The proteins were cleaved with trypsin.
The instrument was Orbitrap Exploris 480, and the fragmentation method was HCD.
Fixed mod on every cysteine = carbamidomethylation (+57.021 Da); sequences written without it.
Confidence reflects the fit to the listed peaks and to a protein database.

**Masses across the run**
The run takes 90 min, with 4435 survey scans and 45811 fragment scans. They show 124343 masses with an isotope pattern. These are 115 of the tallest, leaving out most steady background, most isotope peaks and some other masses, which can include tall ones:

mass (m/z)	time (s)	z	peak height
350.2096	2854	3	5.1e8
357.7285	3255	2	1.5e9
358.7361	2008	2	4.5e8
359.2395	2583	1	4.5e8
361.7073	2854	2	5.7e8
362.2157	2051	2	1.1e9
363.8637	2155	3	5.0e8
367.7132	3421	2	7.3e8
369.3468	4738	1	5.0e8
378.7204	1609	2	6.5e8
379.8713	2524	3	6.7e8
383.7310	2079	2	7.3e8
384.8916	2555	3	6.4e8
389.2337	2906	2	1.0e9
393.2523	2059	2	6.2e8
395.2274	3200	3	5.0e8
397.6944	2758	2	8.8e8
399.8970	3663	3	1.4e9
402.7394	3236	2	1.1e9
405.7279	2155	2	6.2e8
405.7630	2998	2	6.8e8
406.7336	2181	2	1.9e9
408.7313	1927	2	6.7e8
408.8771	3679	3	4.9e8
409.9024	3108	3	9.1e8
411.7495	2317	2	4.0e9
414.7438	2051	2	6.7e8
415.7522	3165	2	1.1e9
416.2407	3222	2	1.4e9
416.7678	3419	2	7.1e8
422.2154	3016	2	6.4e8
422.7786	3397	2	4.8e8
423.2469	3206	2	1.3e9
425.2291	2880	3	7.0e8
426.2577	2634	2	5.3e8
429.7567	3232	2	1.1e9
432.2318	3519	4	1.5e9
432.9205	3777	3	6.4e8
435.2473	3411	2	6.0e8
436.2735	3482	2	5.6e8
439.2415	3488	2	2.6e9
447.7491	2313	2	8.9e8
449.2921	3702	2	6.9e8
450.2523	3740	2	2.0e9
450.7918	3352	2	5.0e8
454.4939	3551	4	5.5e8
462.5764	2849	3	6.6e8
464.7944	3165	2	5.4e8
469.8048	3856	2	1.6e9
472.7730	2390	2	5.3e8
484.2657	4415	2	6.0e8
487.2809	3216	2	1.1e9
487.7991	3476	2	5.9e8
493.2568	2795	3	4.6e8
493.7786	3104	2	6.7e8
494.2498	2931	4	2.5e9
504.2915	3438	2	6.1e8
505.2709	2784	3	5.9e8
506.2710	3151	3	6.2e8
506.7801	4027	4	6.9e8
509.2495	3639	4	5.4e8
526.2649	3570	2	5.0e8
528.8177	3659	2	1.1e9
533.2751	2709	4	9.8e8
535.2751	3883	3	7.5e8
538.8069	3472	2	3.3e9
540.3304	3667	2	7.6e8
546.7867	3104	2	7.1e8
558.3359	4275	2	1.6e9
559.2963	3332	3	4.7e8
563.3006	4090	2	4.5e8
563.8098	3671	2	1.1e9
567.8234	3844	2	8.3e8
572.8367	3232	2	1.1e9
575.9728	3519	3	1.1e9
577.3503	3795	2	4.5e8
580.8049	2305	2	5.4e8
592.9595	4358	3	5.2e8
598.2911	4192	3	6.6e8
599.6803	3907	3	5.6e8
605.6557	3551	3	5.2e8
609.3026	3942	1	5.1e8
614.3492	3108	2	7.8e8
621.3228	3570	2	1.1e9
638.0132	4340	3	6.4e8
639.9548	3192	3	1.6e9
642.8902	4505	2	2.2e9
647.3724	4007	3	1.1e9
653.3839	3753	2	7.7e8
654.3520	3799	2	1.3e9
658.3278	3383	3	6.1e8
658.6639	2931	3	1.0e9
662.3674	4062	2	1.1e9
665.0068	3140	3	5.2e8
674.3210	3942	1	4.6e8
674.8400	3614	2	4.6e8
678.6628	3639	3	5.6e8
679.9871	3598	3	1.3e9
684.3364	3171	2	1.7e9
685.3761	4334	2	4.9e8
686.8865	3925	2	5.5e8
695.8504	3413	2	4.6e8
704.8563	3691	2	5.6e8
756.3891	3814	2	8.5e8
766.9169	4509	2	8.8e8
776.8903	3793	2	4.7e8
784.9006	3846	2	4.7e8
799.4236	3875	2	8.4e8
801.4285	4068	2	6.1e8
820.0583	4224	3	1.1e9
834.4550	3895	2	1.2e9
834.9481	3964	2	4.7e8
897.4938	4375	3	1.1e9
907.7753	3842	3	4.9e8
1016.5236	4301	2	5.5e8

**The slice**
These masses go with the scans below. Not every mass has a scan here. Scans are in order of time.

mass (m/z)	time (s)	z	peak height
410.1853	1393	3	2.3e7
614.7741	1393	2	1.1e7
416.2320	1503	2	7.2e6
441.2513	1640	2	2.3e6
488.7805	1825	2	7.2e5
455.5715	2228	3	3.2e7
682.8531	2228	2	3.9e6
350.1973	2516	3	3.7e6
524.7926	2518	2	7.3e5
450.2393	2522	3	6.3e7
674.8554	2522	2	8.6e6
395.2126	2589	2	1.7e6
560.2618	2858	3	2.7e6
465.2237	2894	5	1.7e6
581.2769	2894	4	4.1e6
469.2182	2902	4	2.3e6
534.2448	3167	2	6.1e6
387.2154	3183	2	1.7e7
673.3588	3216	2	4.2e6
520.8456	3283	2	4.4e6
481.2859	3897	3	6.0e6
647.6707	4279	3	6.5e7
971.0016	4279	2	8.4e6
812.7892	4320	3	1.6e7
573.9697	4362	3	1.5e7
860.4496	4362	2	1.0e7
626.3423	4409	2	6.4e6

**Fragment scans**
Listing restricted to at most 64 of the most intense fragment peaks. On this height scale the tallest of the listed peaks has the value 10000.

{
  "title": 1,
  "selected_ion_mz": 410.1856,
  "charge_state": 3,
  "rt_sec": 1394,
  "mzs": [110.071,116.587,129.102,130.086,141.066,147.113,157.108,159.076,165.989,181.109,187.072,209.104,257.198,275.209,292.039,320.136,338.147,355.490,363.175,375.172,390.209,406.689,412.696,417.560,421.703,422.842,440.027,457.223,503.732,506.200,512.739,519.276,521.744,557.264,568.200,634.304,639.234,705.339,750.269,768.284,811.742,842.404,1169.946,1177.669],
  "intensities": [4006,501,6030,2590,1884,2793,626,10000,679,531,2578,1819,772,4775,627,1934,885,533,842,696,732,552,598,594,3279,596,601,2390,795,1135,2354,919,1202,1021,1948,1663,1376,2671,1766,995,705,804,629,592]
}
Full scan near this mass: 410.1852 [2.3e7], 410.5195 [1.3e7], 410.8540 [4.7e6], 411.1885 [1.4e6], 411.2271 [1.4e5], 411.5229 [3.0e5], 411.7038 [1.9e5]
Ion assignments: 110.071 H immonium, 129.102 y(1)-H2O, 130.086 y(1)-NH3, 147.113 y(1), 159.076 a(2), 181.109 int. AH-CO, 187.072 b(2), 209.104 int. AH, 257.198 y(2)-H2O, 275.209 y(2), 320.136 int. EAH-H2O, 338.147 int. EAH, 412.696 y(7)-H2O(2+), 421.703 y(7)(2+), 457.223 y(8)(2+), 506.200 b(5)-H2O, 512.739 y(9)-H2O(2+), 519.276 y(4), 521.744 y(9)(2+), 557.264 y(10)(2+), 634.304 y(5), 705.339 y(6), 842.404 y(7)
Putative IDs:
1. DAEAHADEDKK	0.99

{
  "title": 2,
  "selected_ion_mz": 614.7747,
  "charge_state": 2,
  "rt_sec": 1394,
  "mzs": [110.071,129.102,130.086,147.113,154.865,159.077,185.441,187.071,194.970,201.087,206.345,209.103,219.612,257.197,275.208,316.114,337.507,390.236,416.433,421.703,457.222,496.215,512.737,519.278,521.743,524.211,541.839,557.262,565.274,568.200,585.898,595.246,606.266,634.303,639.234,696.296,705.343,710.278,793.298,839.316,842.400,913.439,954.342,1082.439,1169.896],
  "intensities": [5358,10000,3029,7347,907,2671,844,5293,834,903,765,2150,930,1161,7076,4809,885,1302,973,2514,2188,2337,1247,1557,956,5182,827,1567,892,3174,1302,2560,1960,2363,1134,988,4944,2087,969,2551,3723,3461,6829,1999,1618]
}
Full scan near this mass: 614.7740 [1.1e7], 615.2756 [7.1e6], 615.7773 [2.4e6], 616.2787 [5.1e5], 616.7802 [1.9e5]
Same neutral mass as scan 1, at another charge and at about the same time. Shared peaks include scan 1's y(4), y(5), y(6), y(7), y(7)(2+), y(8)(2+), y(9)(2+) and y(10)(2+).
Ion assignments: 110.071 H immonium, 129.102 y(1)-H2O, 130.086 y(1)-NH3, 147.113 y(1), 159.077 a(2), 187.071 b(2), 201.087 int. AE, 209.103 int. AH, 257.197 y(2)-H2O, 275.208 y(2), 316.114 b(3), 390.236 y(3), 421.703 y(7)(2+), 457.222 y(8)(2+), 496.215 a(5), 512.737 y(9)-H2O(2+), 519.278 y(4), 521.743 y(9)(2+), 524.211 b(5), 557.262 y(10)(2+), 595.246 b(6), 606.266 parent-NH3(2+), 634.303 y(5), 705.343 y(6), 710.278 b(7), 839.316 b(8), 842.400 y(7), 913.439 y(8), 954.342 b(9), 1082.439 b(10)
Putative IDs:
1. DAEAHADEDKK	0.99

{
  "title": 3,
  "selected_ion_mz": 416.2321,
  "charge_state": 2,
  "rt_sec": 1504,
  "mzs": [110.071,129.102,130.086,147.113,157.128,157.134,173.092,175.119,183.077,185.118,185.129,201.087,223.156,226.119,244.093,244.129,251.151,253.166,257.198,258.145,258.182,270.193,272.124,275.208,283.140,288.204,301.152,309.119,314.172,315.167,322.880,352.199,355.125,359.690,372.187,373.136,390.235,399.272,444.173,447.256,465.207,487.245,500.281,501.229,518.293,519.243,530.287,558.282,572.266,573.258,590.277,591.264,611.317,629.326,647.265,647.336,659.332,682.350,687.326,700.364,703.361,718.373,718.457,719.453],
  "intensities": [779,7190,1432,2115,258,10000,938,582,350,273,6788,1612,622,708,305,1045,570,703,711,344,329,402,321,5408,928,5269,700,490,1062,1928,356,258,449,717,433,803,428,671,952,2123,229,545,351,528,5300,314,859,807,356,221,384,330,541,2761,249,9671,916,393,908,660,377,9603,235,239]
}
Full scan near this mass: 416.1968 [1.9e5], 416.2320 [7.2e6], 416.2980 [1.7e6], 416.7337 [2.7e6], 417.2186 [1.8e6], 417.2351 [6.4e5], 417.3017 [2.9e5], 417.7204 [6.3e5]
Ion assignments: 129.102 y(1)-H2O, 130.086 y(1)-NH3, 147.113 y(1), 157.134 a(2), 173.092 int. AE-CO, 183.077 int. AE-H2O, 185.129 b(2), 201.087 int. AE, 244.093 int. AGD, 244.129 int. DK, 257.198 y(2)-H2O, 258.182 y(2)-NH3, 272.124 int. AEA, 275.208 y(2), 301.152 int. GDK, 314.172 b(3), 315.167 y(6)-H2O(2+), 359.690 y(7)(2+), 372.187 int. AGDK, 373.136 int. EAGD, 390.235 y(3), 447.256 y(4), 500.281 y(5)-H2O, 518.293 y(5), 629.326 y(6)-H2O, 647.336 y(6), 700.364 y(7)-H2O, 718.373 y(7)
Putative IDs:
1. LAEAGDKK	0.99

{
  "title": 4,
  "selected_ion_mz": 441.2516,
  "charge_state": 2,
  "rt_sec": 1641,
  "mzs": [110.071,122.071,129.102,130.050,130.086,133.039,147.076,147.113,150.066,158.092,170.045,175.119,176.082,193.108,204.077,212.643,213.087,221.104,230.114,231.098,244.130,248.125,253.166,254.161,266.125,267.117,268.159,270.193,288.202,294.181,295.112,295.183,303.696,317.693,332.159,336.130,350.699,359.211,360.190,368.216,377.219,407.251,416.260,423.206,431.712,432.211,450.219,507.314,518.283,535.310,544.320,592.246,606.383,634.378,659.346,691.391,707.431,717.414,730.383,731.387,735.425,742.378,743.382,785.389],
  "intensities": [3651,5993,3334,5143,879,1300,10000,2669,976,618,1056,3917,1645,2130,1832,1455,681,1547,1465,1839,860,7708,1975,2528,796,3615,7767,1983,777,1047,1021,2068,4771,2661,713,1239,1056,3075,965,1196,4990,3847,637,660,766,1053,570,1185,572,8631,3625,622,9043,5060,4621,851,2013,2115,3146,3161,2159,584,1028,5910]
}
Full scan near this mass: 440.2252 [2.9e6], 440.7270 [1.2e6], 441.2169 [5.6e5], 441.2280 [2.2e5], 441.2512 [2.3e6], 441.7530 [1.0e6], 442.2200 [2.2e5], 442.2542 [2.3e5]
Ion assignments: 110.071 H immonium, 130.050 y(1)-NH3, 147.076 y(1), 230.114 y(2)-H2O, 231.098 y(2)-NH3, 248.125 y(2), 253.166 b(2)-NH3, 266.125 int. HQ, 268.159 b(4)(2+), 270.193 b(2), 317.693 b(5)(2+), 359.211 b(6)-H2O(2+), 368.216 b(6)(2+), 407.251 b(3), 507.314 a(4), 518.283 b(4)-NH3, 535.310 b(4), 606.383 a(5), 634.378 b(5), 707.431 a(6), 717.414 b(6)-H2O, 735.425 b(6)
Putative IDs:
1. IRHQVTQ	0.95

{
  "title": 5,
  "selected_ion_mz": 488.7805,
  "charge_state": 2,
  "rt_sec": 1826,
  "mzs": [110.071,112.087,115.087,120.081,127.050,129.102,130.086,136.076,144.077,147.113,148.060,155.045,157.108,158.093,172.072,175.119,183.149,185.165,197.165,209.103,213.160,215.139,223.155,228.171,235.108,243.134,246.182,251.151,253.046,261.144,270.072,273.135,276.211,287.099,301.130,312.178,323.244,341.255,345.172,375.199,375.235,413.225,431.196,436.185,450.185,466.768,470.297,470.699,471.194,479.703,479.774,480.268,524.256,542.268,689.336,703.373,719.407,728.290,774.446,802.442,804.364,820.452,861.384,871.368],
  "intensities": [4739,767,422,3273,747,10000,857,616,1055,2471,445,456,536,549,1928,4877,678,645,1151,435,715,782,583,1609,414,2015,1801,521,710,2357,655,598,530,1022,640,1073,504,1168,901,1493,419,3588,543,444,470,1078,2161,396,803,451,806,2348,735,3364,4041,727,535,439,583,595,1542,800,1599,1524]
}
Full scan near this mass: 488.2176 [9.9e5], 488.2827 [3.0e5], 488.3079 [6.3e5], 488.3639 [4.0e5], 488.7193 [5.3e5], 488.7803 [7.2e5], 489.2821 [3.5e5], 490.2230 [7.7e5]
Ion assignments: 112.087 R-NH3 immonium, 157.108 y(1)-H2O, 158.093 y(1)-NH3, 175.119 y(1), 375.235 y(3), 479.774 parent-H2O(2+), 480.268 parent-NH3(2+), 703.373 b(7), 719.407 y(7), 774.446 a(8), 802.442 b(8), 820.452 y(8)
Putative IDs:
1. RTSVGTTVR	0.80

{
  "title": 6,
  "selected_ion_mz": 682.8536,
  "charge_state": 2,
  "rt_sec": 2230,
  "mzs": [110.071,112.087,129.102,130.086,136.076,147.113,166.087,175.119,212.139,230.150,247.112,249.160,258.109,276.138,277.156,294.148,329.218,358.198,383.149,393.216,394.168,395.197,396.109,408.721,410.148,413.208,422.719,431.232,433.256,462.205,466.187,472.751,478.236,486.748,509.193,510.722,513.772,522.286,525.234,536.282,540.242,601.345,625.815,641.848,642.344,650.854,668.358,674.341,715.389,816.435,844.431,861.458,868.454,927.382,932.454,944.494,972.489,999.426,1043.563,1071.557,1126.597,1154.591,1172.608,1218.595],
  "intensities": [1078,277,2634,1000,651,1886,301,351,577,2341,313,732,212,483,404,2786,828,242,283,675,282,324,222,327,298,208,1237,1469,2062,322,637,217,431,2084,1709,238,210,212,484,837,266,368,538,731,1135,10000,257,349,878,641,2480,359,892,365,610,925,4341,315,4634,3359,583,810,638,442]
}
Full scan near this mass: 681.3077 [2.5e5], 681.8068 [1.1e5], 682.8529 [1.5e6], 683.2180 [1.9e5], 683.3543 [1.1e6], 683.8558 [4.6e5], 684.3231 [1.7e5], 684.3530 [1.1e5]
Ion assignments: 112.087 R-NH3 immonium, 129.102 y(1)-H2O, 130.086 y(1)-NH3, 136.076 Y immonium, 147.113 y(1), 230.150 y(2)-CH4SO, 247.112 int. VM(ox), 249.160 a(2), 258.109 int. EQ, 276.138 y(2)-H2O, 277.156 b(2), 294.148 y(2), 329.218 y(3)-CH4SO, 358.198 b(6)(2+), 393.216 y(3), 422.719 b(7)(2+), 433.256 b(3), 478.236 b(8)-NH3(2+), 486.748 b(8)(2+), 536.282 b(9)(2+), 540.242 int. PANEQ, 601.345 b(5), 650.854 parent-CH4SO(2+), 674.341 parent-NH3(2+), 715.389 b(6), 816.435 a(7), 844.431 b(7), 868.454 y(8)-CH4SO, 932.454 y(8), 944.494 a(8), 972.489 b(8), 1043.563 a(9), 1071.557 b(9), 1154.591 b(10)-CH4SO, 1218.595 b(10)
Putative IDs:
1. LYRPANEQVM(ox)K	0.99

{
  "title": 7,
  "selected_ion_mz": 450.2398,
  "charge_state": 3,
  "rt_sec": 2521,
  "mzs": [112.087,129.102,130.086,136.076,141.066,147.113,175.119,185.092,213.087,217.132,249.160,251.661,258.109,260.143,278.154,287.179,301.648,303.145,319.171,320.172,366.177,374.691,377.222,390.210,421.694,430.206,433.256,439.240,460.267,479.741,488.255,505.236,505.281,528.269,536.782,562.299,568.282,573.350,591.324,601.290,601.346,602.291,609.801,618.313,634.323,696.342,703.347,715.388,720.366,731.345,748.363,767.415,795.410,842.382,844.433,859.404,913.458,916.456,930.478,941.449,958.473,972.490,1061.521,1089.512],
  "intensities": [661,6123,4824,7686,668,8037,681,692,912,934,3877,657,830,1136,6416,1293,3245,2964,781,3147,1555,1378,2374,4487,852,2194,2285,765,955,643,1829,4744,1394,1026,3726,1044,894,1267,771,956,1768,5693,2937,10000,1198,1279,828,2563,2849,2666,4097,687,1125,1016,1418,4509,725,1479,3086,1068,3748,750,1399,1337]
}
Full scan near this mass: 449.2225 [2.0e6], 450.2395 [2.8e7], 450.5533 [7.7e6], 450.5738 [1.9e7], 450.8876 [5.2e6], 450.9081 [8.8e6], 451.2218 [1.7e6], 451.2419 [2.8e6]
Compared with scan 6, this peptide measures about 16.00 Da lighter. Recurring here: that scan's b(3), b(5), b(6), b(7), b(8) and y(1). Shifted by that mass: that scan's y(2) to 278.154, y(3) to 377.222, y(8) to 916.456.
Ion assignments: 112.087 R-NH3 immonium, 129.102 y(1)-H2O, 130.086 y(1)-NH3, 136.076 Y immonium, 147.113 y(1), 217.132 b(3)(2+), 249.160 a(2), 258.109 int. EQ, 260.143 y(2)-H2O, 278.154 y(2), 320.172 int. YR, 366.177 y(6)-NH3(2+), 374.691 y(6)(2+), 377.222 y(3), 433.256 b(3), 439.240 int. RPAN, 488.255 y(4)-NH3, 505.281 y(4), 528.269 y(9)-NH3(2+), 536.782 y(9)(2+), 573.350 a(5), 601.346 b(5), 609.801 y(10)-NH3(2+), 618.313 y(10)(2+), 634.323 y(5), 715.388 b(6), 731.345 y(6)-NH3, 748.363 y(6), 844.433 b(7), 916.456 y(8), 972.490 b(8)
Putative IDs:
1. LYRPANEQVMK	0.99

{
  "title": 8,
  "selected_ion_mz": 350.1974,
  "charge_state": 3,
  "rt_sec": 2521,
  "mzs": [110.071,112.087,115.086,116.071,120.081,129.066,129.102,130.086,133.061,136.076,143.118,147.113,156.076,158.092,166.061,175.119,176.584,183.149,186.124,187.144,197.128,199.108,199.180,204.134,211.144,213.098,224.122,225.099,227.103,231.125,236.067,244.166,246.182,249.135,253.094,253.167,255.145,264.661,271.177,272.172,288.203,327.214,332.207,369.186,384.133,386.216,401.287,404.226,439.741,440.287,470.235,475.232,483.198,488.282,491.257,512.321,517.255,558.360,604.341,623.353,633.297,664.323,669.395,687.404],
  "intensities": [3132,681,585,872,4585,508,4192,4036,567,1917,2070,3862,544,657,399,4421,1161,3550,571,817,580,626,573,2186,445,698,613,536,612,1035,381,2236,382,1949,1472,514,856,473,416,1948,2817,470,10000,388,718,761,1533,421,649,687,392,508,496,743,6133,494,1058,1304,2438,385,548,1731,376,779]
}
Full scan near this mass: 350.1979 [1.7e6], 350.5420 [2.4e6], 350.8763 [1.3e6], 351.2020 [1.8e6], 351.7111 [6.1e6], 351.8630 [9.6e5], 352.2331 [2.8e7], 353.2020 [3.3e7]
Ion assignments: 112.087 R-NH3 immonium, 129.102 y(1)-H2O, 130.086 y(1)-NH3, 136.076 Y immonium, 143.118 a(2), 147.113 y(1), 246.182 y(2), 327.214 b(3), 439.741 y(7)(2+)
Putative IDs:
1. GLRPSEYVK	0.90

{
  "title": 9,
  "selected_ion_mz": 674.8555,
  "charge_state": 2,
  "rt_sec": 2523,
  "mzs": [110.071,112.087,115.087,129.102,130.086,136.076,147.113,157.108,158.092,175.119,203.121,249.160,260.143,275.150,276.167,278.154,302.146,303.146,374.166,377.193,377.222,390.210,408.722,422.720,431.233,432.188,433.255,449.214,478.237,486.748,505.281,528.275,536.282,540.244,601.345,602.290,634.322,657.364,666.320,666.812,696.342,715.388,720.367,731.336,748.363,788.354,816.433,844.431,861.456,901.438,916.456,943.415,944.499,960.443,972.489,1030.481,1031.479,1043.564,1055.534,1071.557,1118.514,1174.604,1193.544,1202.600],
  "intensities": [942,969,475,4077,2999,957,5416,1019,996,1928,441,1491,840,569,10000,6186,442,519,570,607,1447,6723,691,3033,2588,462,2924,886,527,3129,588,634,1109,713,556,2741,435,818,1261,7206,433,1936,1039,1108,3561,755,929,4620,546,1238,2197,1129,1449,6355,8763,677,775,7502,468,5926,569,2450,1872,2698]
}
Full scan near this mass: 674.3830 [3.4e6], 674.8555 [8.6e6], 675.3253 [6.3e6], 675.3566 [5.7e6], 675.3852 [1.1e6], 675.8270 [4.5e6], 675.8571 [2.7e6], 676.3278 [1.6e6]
Same neutral mass as scan 7, at another charge and at about the same time. The peaks in common include scan 7's b(8), y(1), y(2), y(3), y(4), y(5), y(6) and y(8).
Ion assignments: 112.087 R-NH3 immonium, 129.102 y(1)-H2O, 130.086 y(1)-NH3, 136.076 Y immonium, 147.113 y(1), 249.160 a(2), 260.143 y(2)-H2O, 278.154 y(2), 377.222 y(3), 422.720 b(7)(2+), 433.255 b(3), 478.237 b(8)-NH3(2+), 486.748 b(8)(2+), 505.281 y(4), 536.282 b(9)(2+), 540.244 int. PANEQ, 601.345 b(5), 634.322 y(5), 715.388 b(6), 731.336 y(6)-NH3, 748.363 y(6), 816.433 a(7), 844.431 b(7), 916.456 y(8), 944.499 a(8), 972.489 b(8), 1043.564 a(9), 1055.534 y(9)-NH3, 1071.557 b(9), 1174.604 a(10), 1202.600 b(10)
Putative IDs:
1. LYRPANEQVMK	0.99

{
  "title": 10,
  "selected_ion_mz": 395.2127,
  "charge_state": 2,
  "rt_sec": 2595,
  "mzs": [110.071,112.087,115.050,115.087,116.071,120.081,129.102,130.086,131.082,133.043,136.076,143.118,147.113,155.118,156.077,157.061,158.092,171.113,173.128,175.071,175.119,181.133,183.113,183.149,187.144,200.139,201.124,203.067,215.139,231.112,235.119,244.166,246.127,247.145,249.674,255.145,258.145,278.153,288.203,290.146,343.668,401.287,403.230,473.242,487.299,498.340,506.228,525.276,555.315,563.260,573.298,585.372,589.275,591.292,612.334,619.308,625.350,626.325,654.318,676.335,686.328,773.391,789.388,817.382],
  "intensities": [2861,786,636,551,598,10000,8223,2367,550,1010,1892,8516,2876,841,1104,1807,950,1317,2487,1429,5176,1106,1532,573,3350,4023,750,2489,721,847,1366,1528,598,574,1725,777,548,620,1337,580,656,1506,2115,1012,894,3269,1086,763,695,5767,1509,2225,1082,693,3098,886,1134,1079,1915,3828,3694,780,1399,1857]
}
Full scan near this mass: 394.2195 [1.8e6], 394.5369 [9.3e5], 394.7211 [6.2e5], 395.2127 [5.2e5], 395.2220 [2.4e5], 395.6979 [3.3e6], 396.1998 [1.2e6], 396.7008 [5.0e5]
Ion assignments: 129.102 y(1)-H2O, 130.086 y(1)-NH3, 143.118 a(2), 147.113 y(1), 171.113 b(2), 244.166 y(2), 506.228 y(4), 555.315 y(5)-CH4SO, 612.334 y(6)-CH4SO, 619.308 y(5), 676.335 y(6)
Putative IDs:
1. LGIDM(ox)PK	0.85

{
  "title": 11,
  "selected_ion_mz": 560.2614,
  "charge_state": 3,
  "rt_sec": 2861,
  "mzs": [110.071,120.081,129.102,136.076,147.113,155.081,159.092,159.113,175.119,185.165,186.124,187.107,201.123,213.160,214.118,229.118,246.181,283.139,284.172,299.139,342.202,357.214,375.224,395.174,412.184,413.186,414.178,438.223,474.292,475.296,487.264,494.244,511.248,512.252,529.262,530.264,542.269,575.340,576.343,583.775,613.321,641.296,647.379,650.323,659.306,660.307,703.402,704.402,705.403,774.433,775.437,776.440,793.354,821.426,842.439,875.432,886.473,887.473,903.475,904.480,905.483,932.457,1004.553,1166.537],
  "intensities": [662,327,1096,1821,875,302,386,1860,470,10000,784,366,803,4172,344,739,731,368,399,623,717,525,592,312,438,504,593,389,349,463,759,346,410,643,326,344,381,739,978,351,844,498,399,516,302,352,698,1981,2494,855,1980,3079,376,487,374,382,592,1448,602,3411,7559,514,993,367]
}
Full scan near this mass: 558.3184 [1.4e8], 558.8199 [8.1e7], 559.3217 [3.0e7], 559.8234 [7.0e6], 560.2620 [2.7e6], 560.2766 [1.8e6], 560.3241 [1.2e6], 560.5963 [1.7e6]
Ion assignments: 120.081 F immonium, 129.102 y(1)-H2O, 136.076 Y immonium, 147.113 y(1), 159.113 a(2), 187.107 b(2), 583.775 y(10)(2+), 821.426 y(7), 932.457 y(8)-H2O, 1166.537 y(10)
Putative IDs:
1. SVYYDTEGFQEGRK	0.40

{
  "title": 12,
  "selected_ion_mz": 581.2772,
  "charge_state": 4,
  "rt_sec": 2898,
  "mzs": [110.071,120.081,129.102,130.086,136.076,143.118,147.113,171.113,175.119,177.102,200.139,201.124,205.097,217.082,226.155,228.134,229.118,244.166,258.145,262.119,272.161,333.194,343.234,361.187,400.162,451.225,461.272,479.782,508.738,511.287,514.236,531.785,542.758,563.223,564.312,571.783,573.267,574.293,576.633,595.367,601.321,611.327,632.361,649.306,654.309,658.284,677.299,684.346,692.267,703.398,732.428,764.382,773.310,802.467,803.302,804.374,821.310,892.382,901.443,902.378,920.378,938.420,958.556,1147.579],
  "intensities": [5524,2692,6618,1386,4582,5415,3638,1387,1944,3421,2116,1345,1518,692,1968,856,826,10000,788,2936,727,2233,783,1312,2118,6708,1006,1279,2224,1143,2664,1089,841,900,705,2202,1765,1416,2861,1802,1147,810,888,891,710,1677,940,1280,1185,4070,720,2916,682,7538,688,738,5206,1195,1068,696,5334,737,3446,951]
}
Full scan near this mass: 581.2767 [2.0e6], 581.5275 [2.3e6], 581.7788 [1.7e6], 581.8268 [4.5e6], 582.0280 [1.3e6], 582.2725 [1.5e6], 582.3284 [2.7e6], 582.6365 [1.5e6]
Ion assignments: 110.071 H immonium, 136.076 Y immonium, 143.118 a(2), 171.113 b(2), 175.119 y(1), 244.166 a(3), 272.161 b(3), 574.293 y(10)(2+), 595.367 y(5), 654.309 y(11)(2+), 732.428 y(6), 804.374 y(13)(2+), 1147.579 y(10)
Putative IDs:
1. GLTDVQTHYCPGCTHGIIHR	0.90
Looks chimeric with: GFGVVAEEVKK, charge 2, m/z 581.83; its peaks: 147.113 y(1), 205.097 b(2), 262.119 b(3), 361.187 b(4), 632.361 y(5), 703.398 y(6), 802.467 y(7), 958.556 y(9)

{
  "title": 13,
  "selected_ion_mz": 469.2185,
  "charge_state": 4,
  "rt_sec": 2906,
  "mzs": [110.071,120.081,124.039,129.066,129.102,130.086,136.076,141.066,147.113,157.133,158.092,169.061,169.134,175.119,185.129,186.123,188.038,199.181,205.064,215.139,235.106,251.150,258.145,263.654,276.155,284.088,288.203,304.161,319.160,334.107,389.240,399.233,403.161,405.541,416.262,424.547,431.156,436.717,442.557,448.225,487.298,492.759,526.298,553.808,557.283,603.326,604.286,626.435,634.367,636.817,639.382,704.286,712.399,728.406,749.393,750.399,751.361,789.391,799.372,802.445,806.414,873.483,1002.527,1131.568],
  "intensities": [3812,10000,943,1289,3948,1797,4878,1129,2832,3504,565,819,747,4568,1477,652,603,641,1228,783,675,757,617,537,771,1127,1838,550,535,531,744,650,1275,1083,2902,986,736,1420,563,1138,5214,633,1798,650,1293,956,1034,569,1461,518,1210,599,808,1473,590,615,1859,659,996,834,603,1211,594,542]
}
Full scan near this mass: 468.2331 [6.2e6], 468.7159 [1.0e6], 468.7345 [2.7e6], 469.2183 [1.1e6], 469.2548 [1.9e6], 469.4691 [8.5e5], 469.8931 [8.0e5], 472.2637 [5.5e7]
Ion assignments: no assignments
Putative IDs: unidentified
Part of the spectrum fits: AGM(ox)EEAYLHIEK, charge 3, m/z 469.56; its peaks: 129.066 b(2), 147.113 y(1), 276.155 y(2), 389.240 y(3), 526.298 y(4), 639.382 y(5), 802.445 y(6), 873.483 y(7), 1002.527 y(8), 1131.568 y(9)

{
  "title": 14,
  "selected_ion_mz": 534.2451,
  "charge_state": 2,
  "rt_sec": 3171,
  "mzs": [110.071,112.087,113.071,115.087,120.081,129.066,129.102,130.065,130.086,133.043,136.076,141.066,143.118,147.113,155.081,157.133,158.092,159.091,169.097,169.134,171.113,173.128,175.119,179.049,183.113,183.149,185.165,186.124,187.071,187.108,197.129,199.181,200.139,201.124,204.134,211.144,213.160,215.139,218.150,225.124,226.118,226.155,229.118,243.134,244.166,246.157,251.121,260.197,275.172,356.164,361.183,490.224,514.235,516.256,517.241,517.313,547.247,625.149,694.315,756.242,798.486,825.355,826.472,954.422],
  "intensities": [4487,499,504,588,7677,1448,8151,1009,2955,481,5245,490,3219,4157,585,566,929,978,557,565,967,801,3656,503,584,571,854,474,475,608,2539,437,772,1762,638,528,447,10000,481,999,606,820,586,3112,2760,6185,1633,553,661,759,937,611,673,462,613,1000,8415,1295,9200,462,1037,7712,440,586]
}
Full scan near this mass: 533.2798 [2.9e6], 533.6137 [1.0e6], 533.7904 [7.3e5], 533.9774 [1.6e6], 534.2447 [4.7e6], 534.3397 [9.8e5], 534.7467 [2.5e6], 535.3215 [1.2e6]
Ion assignments: 112.087 R-NH3 immonium, 120.081 F immonium, 158.092 y(1)-NH3, 175.119 y(1), 187.071 int. GE, 215.139 a(2), 225.124 b(2)-H2O, 243.134 b(2), 246.157 y(2), 356.164 b(3)-H2O, 361.183 y(3), 490.224 y(4), 547.247 y(5), 694.315 y(6), 825.355 y(7)
Putative IDs:
1. EIMFGEDAR	0.99

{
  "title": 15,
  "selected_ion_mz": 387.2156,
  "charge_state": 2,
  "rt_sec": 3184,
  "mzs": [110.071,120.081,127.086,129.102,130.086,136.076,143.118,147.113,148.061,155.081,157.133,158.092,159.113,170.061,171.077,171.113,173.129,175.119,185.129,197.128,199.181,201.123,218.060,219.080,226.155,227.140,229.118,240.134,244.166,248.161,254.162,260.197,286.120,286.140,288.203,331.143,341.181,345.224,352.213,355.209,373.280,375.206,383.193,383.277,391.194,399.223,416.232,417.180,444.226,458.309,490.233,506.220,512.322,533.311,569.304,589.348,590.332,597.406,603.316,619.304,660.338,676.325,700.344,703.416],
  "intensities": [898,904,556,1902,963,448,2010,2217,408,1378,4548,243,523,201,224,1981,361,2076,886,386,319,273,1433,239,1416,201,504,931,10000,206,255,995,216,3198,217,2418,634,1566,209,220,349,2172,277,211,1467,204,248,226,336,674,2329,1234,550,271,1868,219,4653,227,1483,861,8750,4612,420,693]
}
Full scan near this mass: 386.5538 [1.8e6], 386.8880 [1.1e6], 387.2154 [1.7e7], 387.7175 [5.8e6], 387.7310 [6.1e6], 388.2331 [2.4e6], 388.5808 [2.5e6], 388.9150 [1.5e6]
Relative to scan 10, this peptide measures about 15.99 Da lighter. Shared peaks include scan 10's b(2), y(1) and y(2). Moved by the same mass: that scan's y(4) to 490.233, y(5) to 603.316, y(6) to 660.338.
Ion assignments: 129.102 y(1)-H2O, 130.086 y(1)-NH3, 143.118 a(2), 147.113 y(1), 171.113 b(2), 226.155 y(2)-H2O, 227.140 y(2)-NH3, 244.166 y(2), 286.140 int. GID, 375.206 y(3), 399.223 b(4), 417.180 int. GIDM, 490.233 y(4), 603.316 y(5), 660.338 y(6)
Putative IDs:
1. LGIDMPK	0.98

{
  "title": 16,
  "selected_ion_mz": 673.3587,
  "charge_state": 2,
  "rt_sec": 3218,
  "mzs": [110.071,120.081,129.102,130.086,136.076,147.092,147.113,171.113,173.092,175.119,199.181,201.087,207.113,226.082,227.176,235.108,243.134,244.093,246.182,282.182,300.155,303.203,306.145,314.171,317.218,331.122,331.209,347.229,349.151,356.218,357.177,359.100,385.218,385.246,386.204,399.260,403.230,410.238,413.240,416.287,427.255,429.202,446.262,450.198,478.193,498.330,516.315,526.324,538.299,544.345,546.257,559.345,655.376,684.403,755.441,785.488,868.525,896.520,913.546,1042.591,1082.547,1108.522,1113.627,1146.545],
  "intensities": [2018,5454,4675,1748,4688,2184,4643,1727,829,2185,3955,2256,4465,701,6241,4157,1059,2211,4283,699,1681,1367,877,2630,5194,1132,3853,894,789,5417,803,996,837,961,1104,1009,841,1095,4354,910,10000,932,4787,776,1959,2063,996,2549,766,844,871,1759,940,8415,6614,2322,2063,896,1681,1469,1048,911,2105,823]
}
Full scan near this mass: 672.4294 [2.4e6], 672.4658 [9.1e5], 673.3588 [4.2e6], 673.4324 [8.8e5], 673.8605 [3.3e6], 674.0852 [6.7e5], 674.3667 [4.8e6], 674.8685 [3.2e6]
Ion assignments: 120.081 F immonium, 129.102 y(1)-H2O, 130.086 y(1)-NH3, 147.113 y(1), 207.113 a(2), 235.108 b(2), 282.182 int. IAP, 314.171 int. EIA, 331.122 int. SNE, 349.151 b(3), 357.177 int. NEI, 385.218 y(3)-H2O, 386.204 y(3)-NH3, 403.230 y(3), 410.238 int. PALQ, 450.198 a(4), 478.193 b(4), 516.315 y(4), 538.299 int. PALQQ, 684.403 y(6), 755.441 y(7), 868.525 y(8)
Putative IDs:
1. FSNEIAPALQQK	0.99

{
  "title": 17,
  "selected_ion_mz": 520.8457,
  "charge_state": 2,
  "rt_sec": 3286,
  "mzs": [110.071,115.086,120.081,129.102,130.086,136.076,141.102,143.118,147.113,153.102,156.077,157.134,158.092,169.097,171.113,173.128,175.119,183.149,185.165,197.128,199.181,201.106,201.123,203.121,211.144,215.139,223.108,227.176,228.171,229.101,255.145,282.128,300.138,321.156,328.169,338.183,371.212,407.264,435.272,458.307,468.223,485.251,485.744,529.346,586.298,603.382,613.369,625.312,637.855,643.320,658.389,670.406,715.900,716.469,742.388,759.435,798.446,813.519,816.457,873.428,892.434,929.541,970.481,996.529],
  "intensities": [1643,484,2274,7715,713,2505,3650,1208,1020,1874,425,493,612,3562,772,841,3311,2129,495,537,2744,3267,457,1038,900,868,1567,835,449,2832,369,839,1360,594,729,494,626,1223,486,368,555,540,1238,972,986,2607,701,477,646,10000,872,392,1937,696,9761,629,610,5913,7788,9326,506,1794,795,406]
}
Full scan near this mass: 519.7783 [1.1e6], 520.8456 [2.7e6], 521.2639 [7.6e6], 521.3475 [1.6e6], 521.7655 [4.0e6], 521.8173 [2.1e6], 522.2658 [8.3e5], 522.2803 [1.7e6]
Ion assignments: 158.092 y(1)-NH3, 175.119 y(1), 211.144 b(2)-NH3, 228.171 b(2), 407.264 y(7)(2+), 603.382 y(5), 716.469 y(6), 813.519 y(7)
Putative IDs:
1. KVPITTLLR	0.90
Looks chimeric with: APMVGTFYR, charge 2, m/z 521.26; its peaks: 169.097 b(2), 300.138 b(3), 338.183 y(2), 485.251 y(3), 586.298 y(4), 643.320 y(5), 742.388 y(6), 873.428 y(7), 970.481 y(8)

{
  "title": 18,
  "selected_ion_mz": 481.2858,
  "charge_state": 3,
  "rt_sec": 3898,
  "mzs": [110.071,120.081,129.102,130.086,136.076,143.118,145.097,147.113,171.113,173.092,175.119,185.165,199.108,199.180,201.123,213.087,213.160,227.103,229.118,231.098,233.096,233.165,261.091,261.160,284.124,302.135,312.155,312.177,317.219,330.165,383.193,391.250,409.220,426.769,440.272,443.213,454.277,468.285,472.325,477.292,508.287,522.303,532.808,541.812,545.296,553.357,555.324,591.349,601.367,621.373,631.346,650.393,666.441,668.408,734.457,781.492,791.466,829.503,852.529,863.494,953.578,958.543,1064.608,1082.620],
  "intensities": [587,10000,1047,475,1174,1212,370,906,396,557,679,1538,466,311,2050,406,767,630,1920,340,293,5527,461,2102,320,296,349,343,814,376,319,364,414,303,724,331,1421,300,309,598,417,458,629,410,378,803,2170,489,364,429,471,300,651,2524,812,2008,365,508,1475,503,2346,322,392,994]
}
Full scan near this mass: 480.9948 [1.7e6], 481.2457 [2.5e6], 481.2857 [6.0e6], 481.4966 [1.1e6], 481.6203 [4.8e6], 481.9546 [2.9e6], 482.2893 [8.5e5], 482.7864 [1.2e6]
Ion assignments: 110.071 H immonium, 120.081 F immonium, 129.102 y(1)-H2O, 130.086 y(1)-NH3, 143.118 int. GL-CO, 145.097 int. TA-CO, 147.113 y(1), 171.113 int. GL, 173.092 int. TA, 201.123 int. VE-CO, 213.087 int. ET-H2O, 229.118 int. VE, 231.098 int. ET, 233.165 a(2), 261.160 b(2), 284.124 int. ETA-H2O, 302.135 int. ETA, 312.155 int. VET-H2O, 317.219 y(3), 330.165 int. VET, 391.250 y(7)(2+), 409.220 int. LTHG, 426.769 y(8)(2+), 454.277 y(4), 468.285 y(9)-H2O(2+), 477.292 y(9)(2+), 532.808 y(10)-H2O(2+), 541.812 y(10)(2+), 555.324 y(5), 591.349 y(11)(2+), 650.393 y(6)-H2O, 668.408 y(6), 781.492 y(7), 852.529 y(8), 953.578 y(9), 1064.608 y(10)-H2O, 1082.620 y(10)
Putative IDs:
1. FLVETALLTHGLK	0.99
Looks chimeric with: IVDDM(ox)ELMEYLIHRK, charge 4, m/z 481.00; its peaks: 213.160 b(2), 440.272 y(3), 443.213 b(4), 553.357 y(4), 666.441 y(5), 829.503 y(6), 958.543 y(7)

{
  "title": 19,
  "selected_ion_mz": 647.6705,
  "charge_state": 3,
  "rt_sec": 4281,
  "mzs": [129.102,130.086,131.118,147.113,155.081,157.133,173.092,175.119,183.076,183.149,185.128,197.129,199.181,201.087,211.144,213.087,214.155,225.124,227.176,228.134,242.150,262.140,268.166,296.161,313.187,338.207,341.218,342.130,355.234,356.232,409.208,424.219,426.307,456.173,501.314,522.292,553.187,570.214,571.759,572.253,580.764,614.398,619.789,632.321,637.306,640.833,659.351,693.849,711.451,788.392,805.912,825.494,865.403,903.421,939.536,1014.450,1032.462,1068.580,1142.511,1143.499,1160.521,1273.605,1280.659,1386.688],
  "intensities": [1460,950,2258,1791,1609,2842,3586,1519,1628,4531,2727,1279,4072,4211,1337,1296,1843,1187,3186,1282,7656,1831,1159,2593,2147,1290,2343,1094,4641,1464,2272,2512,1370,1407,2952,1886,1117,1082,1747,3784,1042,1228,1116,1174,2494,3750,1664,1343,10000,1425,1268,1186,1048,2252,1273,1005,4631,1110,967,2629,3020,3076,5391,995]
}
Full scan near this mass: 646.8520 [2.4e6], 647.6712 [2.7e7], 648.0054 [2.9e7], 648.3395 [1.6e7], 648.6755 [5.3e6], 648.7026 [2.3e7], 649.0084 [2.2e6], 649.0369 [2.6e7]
Ion assignments: 129.102 y(1)-H2O, 130.086 y(1)-NH3, 147.113 y(1), 173.092 a(2), 183.076 b(2)-H2O, 201.087 b(2), 262.140 y(2), 296.161 b(3)-H2O, 313.187 int. ALQ, 355.234 int. LQL, 409.208 y(3), 424.219 b(4)-H2O, 522.292 y(4), 571.759 y(9)-H2O(2+), 572.253 y(9)-NH3(2+), 580.764 y(9)(2+), 637.306 y(10)(2+), 659.351 y(5), 693.849 y(11)(2+), 788.392 y(6), 805.912 y(13)-NH3(2+), 903.421 y(7), 1014.450 y(8)-H2O, 1032.462 y(8), 1142.511 y(9)-H2O, 1143.499 y(9)-NH3, 1160.521 y(9), 1273.605 y(10), 1386.688 y(11)
Putative IDs:
1. EALQLLLQEDEHLFDK	0.99

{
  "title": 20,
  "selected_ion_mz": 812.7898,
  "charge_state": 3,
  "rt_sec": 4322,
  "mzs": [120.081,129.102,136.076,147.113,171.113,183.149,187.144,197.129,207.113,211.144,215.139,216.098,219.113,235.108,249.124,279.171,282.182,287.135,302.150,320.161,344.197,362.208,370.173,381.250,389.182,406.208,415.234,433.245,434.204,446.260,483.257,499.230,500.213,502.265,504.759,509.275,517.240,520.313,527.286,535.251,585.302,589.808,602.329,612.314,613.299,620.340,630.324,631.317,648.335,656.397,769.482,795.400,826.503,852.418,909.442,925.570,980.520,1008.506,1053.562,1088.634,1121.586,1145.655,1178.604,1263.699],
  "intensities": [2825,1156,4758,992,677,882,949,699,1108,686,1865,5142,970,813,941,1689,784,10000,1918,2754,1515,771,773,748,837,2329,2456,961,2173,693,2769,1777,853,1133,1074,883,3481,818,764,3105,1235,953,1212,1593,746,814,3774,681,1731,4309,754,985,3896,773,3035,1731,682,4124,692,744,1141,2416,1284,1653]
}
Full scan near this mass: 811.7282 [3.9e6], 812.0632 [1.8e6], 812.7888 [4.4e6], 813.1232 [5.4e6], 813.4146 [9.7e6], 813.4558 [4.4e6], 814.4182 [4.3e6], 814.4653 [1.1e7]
Ion assignments: 129.102 y(1)-H2O, 136.076 Y immonium, 147.113 y(1), 282.182 int. PLA, 320.161 int. GYV, 381.250 int. GLPL, 433.245 int. LGYV, 446.260 y(4), 504.759 b(10)(2+), 589.808 b(12)(2+), 656.397 y(6), 769.482 y(7), 826.503 y(8), 852.418 b(8), 909.442 b(9), 925.570 y(9), 980.520 a(10), 1008.506 b(10), 1088.634 y(10), 1121.586 b(11), 1145.655 y(11), 1178.604 b(12)
Putative IDs:
1. LQDHSATVGVIGLGYVGLPLAVEK	0.99

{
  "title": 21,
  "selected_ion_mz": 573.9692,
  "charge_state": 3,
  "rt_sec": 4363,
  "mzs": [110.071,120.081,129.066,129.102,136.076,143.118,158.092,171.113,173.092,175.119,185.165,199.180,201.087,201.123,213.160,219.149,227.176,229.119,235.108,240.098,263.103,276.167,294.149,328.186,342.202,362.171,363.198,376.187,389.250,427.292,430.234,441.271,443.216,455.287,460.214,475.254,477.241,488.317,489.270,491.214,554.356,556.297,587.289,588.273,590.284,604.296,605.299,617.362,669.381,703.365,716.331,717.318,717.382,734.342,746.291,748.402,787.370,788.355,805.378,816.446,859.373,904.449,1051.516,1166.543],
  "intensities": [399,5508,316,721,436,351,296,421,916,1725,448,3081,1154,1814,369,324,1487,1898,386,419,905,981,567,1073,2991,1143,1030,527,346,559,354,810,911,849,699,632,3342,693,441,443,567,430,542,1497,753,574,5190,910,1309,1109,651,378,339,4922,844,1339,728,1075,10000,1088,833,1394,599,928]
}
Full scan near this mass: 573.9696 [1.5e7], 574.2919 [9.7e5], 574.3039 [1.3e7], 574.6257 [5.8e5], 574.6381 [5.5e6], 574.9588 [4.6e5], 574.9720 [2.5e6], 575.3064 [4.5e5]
Ion assignments: 120.081 F immonium, 143.118 int. VA-CO, 158.092 y(1)-NH3, 171.113 int. VA, 173.092 int. AE-CO, 175.119 y(1), 185.165 int. LV-CO, 199.180 a(2), 201.087 int. AE, 201.123 int. LD-CO, 213.160 int. LV, 227.176 b(2), 229.119 int. LD, 235.108 int. DF-CO, 263.103 int. DF, 276.167 y(2), 294.149 y(5)-H2O(2+), 328.186 int. DLV, 342.202 b(3), 362.171 int. VDF, 363.198 y(3), 427.292 a(4), 441.271 int. LDLV, 443.216 int. DLVD, 455.287 b(4), 460.214 y(4)-NH3, 475.254 int. LVDF, 477.241 y(4), 554.356 b(5), 587.289 y(5)-H2O, 588.273 y(5)-NH3, 605.299 y(5), 669.381 b(6), 716.331 y(6)-H2O, 717.318 y(6)-NH3, 734.342 y(6), 787.370 y(7)-H2O, 788.355 y(7)-NH3, 805.378 y(7), 816.446 b(7), 904.449 y(8), 1051.516 y(9), 1166.543 y(10)
Putative IDs:
1. LLDLVDFVAEQNSTR	0.99
Looks chimeric with: AMHYQDLIMEVLTR, charge 3, m/z 573.96; its peaks: 389.250 y(3), 488.317 y(4), 617.362 y(5), 746.291 b(6), 748.402 y(6), 859.373 b(7)

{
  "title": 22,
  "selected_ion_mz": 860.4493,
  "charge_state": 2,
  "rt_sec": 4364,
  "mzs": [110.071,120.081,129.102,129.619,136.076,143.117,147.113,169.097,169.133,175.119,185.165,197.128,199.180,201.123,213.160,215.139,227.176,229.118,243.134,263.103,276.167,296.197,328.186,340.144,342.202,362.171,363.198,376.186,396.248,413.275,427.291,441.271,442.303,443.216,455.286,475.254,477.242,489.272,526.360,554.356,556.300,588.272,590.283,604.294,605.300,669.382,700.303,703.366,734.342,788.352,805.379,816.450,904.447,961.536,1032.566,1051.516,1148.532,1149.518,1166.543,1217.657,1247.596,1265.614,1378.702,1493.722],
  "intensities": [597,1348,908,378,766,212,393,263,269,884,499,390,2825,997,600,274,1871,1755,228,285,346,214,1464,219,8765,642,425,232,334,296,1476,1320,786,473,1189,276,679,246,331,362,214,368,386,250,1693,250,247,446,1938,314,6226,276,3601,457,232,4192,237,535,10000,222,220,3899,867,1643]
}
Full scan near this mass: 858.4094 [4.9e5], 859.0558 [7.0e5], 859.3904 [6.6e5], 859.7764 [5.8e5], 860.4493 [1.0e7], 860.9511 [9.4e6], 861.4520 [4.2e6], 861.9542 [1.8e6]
Same neutral mass as scan 21, at another charge and at about the same time. Recurring here: that scan's y(3), y(4), y(5), y(6), y(7), y(8), y(9) and y(10).
Ion assignments: 120.081 F immonium, 175.119 y(1), 185.165 int. LV-CO, 199.180 a(2), 201.123 int. LD-CO, 213.160 int. LV, 227.176 b(2), 229.118 int. LD, 263.103 int. DF, 276.167 y(2), 328.186 int. DLV, 342.202 b(3), 362.171 int. VDF, 363.198 y(3), 427.291 a(4), 441.271 int. LDLV, 443.216 int. DLVD, 455.286 b(4), 475.254 int. LVDF, 477.242 y(4), 526.360 a(5), 554.356 b(5), 588.272 y(5)-NH3, 605.300 y(5), 669.382 b(6), 734.342 y(6), 788.352 y(7)-NH3, 805.379 y(7), 816.450 b(7), 904.447 y(8), 1051.516 y(9), 1148.532 y(10)-H2O, 1149.518 y(10)-NH3, 1166.543 y(10), 1247.596 y(11)-H2O, 1265.614 y(11), 1378.702 y(12), 1493.722 y(13)
Putative IDs:
1. LLDLVDFVAEQNSTR	0.99

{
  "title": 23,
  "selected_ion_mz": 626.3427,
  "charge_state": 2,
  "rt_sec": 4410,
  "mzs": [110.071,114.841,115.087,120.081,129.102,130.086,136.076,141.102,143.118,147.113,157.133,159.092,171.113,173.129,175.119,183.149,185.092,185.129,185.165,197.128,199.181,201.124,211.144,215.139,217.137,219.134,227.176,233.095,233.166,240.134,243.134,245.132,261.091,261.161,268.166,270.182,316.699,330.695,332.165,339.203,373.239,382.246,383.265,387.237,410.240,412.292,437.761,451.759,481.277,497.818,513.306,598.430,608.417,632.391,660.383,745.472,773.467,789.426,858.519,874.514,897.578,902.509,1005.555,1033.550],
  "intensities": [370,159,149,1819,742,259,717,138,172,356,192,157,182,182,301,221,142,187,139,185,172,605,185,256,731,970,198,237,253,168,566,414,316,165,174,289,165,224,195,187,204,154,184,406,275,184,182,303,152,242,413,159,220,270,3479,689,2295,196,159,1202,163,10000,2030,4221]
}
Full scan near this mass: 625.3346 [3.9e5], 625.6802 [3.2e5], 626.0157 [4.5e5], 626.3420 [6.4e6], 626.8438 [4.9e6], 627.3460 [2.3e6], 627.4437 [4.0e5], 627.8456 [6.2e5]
Ion assignments: 120.081 F immonium, 157.133 int. LA-CO, 185.129 int. LA, 201.124 y(2)-H2O, 215.139 int. IE-CO, 217.137 int. ML-CO, 219.134 y(2), 233.095 int. EM-CO, 233.166 int. FI-CO, 243.134 int. IE, 245.132 int. ML, 261.091 int. EM, 261.161 int. FI, 330.695 b(6)(2+), 332.165 y(3)-H2O, 387.237 b(7)(2+), 451.759 b(8)(2+), 632.391 a(6), 660.383 b(6), 745.472 a(7), 773.467 b(7), 874.514 a(8), 902.509 b(8), 1005.555 a(9), 1033.550 b(9)
Putative IDs:
1. TRLAAFIEMLS	0.85

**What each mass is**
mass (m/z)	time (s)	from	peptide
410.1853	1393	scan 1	DAEAHADEDKK
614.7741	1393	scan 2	DAEAHADEDKK
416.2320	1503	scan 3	LAEAGDKK
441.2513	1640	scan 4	IRHQVTQ
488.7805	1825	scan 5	RTSVGTTVR (uncertain)
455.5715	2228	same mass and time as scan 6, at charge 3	LYRPANEQVM(ox)K
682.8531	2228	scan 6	LYRPANEQVM(ox)K
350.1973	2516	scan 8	GLRPSEYVK
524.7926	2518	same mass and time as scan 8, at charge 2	GLRPSEYVK
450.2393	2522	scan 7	LYRPANEQVMK
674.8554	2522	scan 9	LYRPANEQVMK
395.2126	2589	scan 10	LGIDM(ox)PK
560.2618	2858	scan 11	SVYYDTEGFQEGRK (only a guess)
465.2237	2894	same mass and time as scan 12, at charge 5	GLTDVQTHYCPGCTHGIIHR
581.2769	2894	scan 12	GLTDVQTHYCPGCTHGIIHR
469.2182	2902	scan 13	unassigned
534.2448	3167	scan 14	EIMFGEDAR
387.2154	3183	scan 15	LGIDMPK
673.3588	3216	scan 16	FSNEIAPALQQK
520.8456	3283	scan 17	KVPITTLLR
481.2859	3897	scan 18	FLVETALLTHGLK
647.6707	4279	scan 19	EALQLLLQEDEHLFDK
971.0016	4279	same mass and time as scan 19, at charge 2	EALQLLLQEDEHLFDK
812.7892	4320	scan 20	LQDHSATVGVIGLGYVGLPLAVEK
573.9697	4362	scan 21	LLDLVDFVAEQNSTR
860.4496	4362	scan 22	LLDLVDFVAEQNSTR
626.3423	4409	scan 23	TRLAAFIEMLS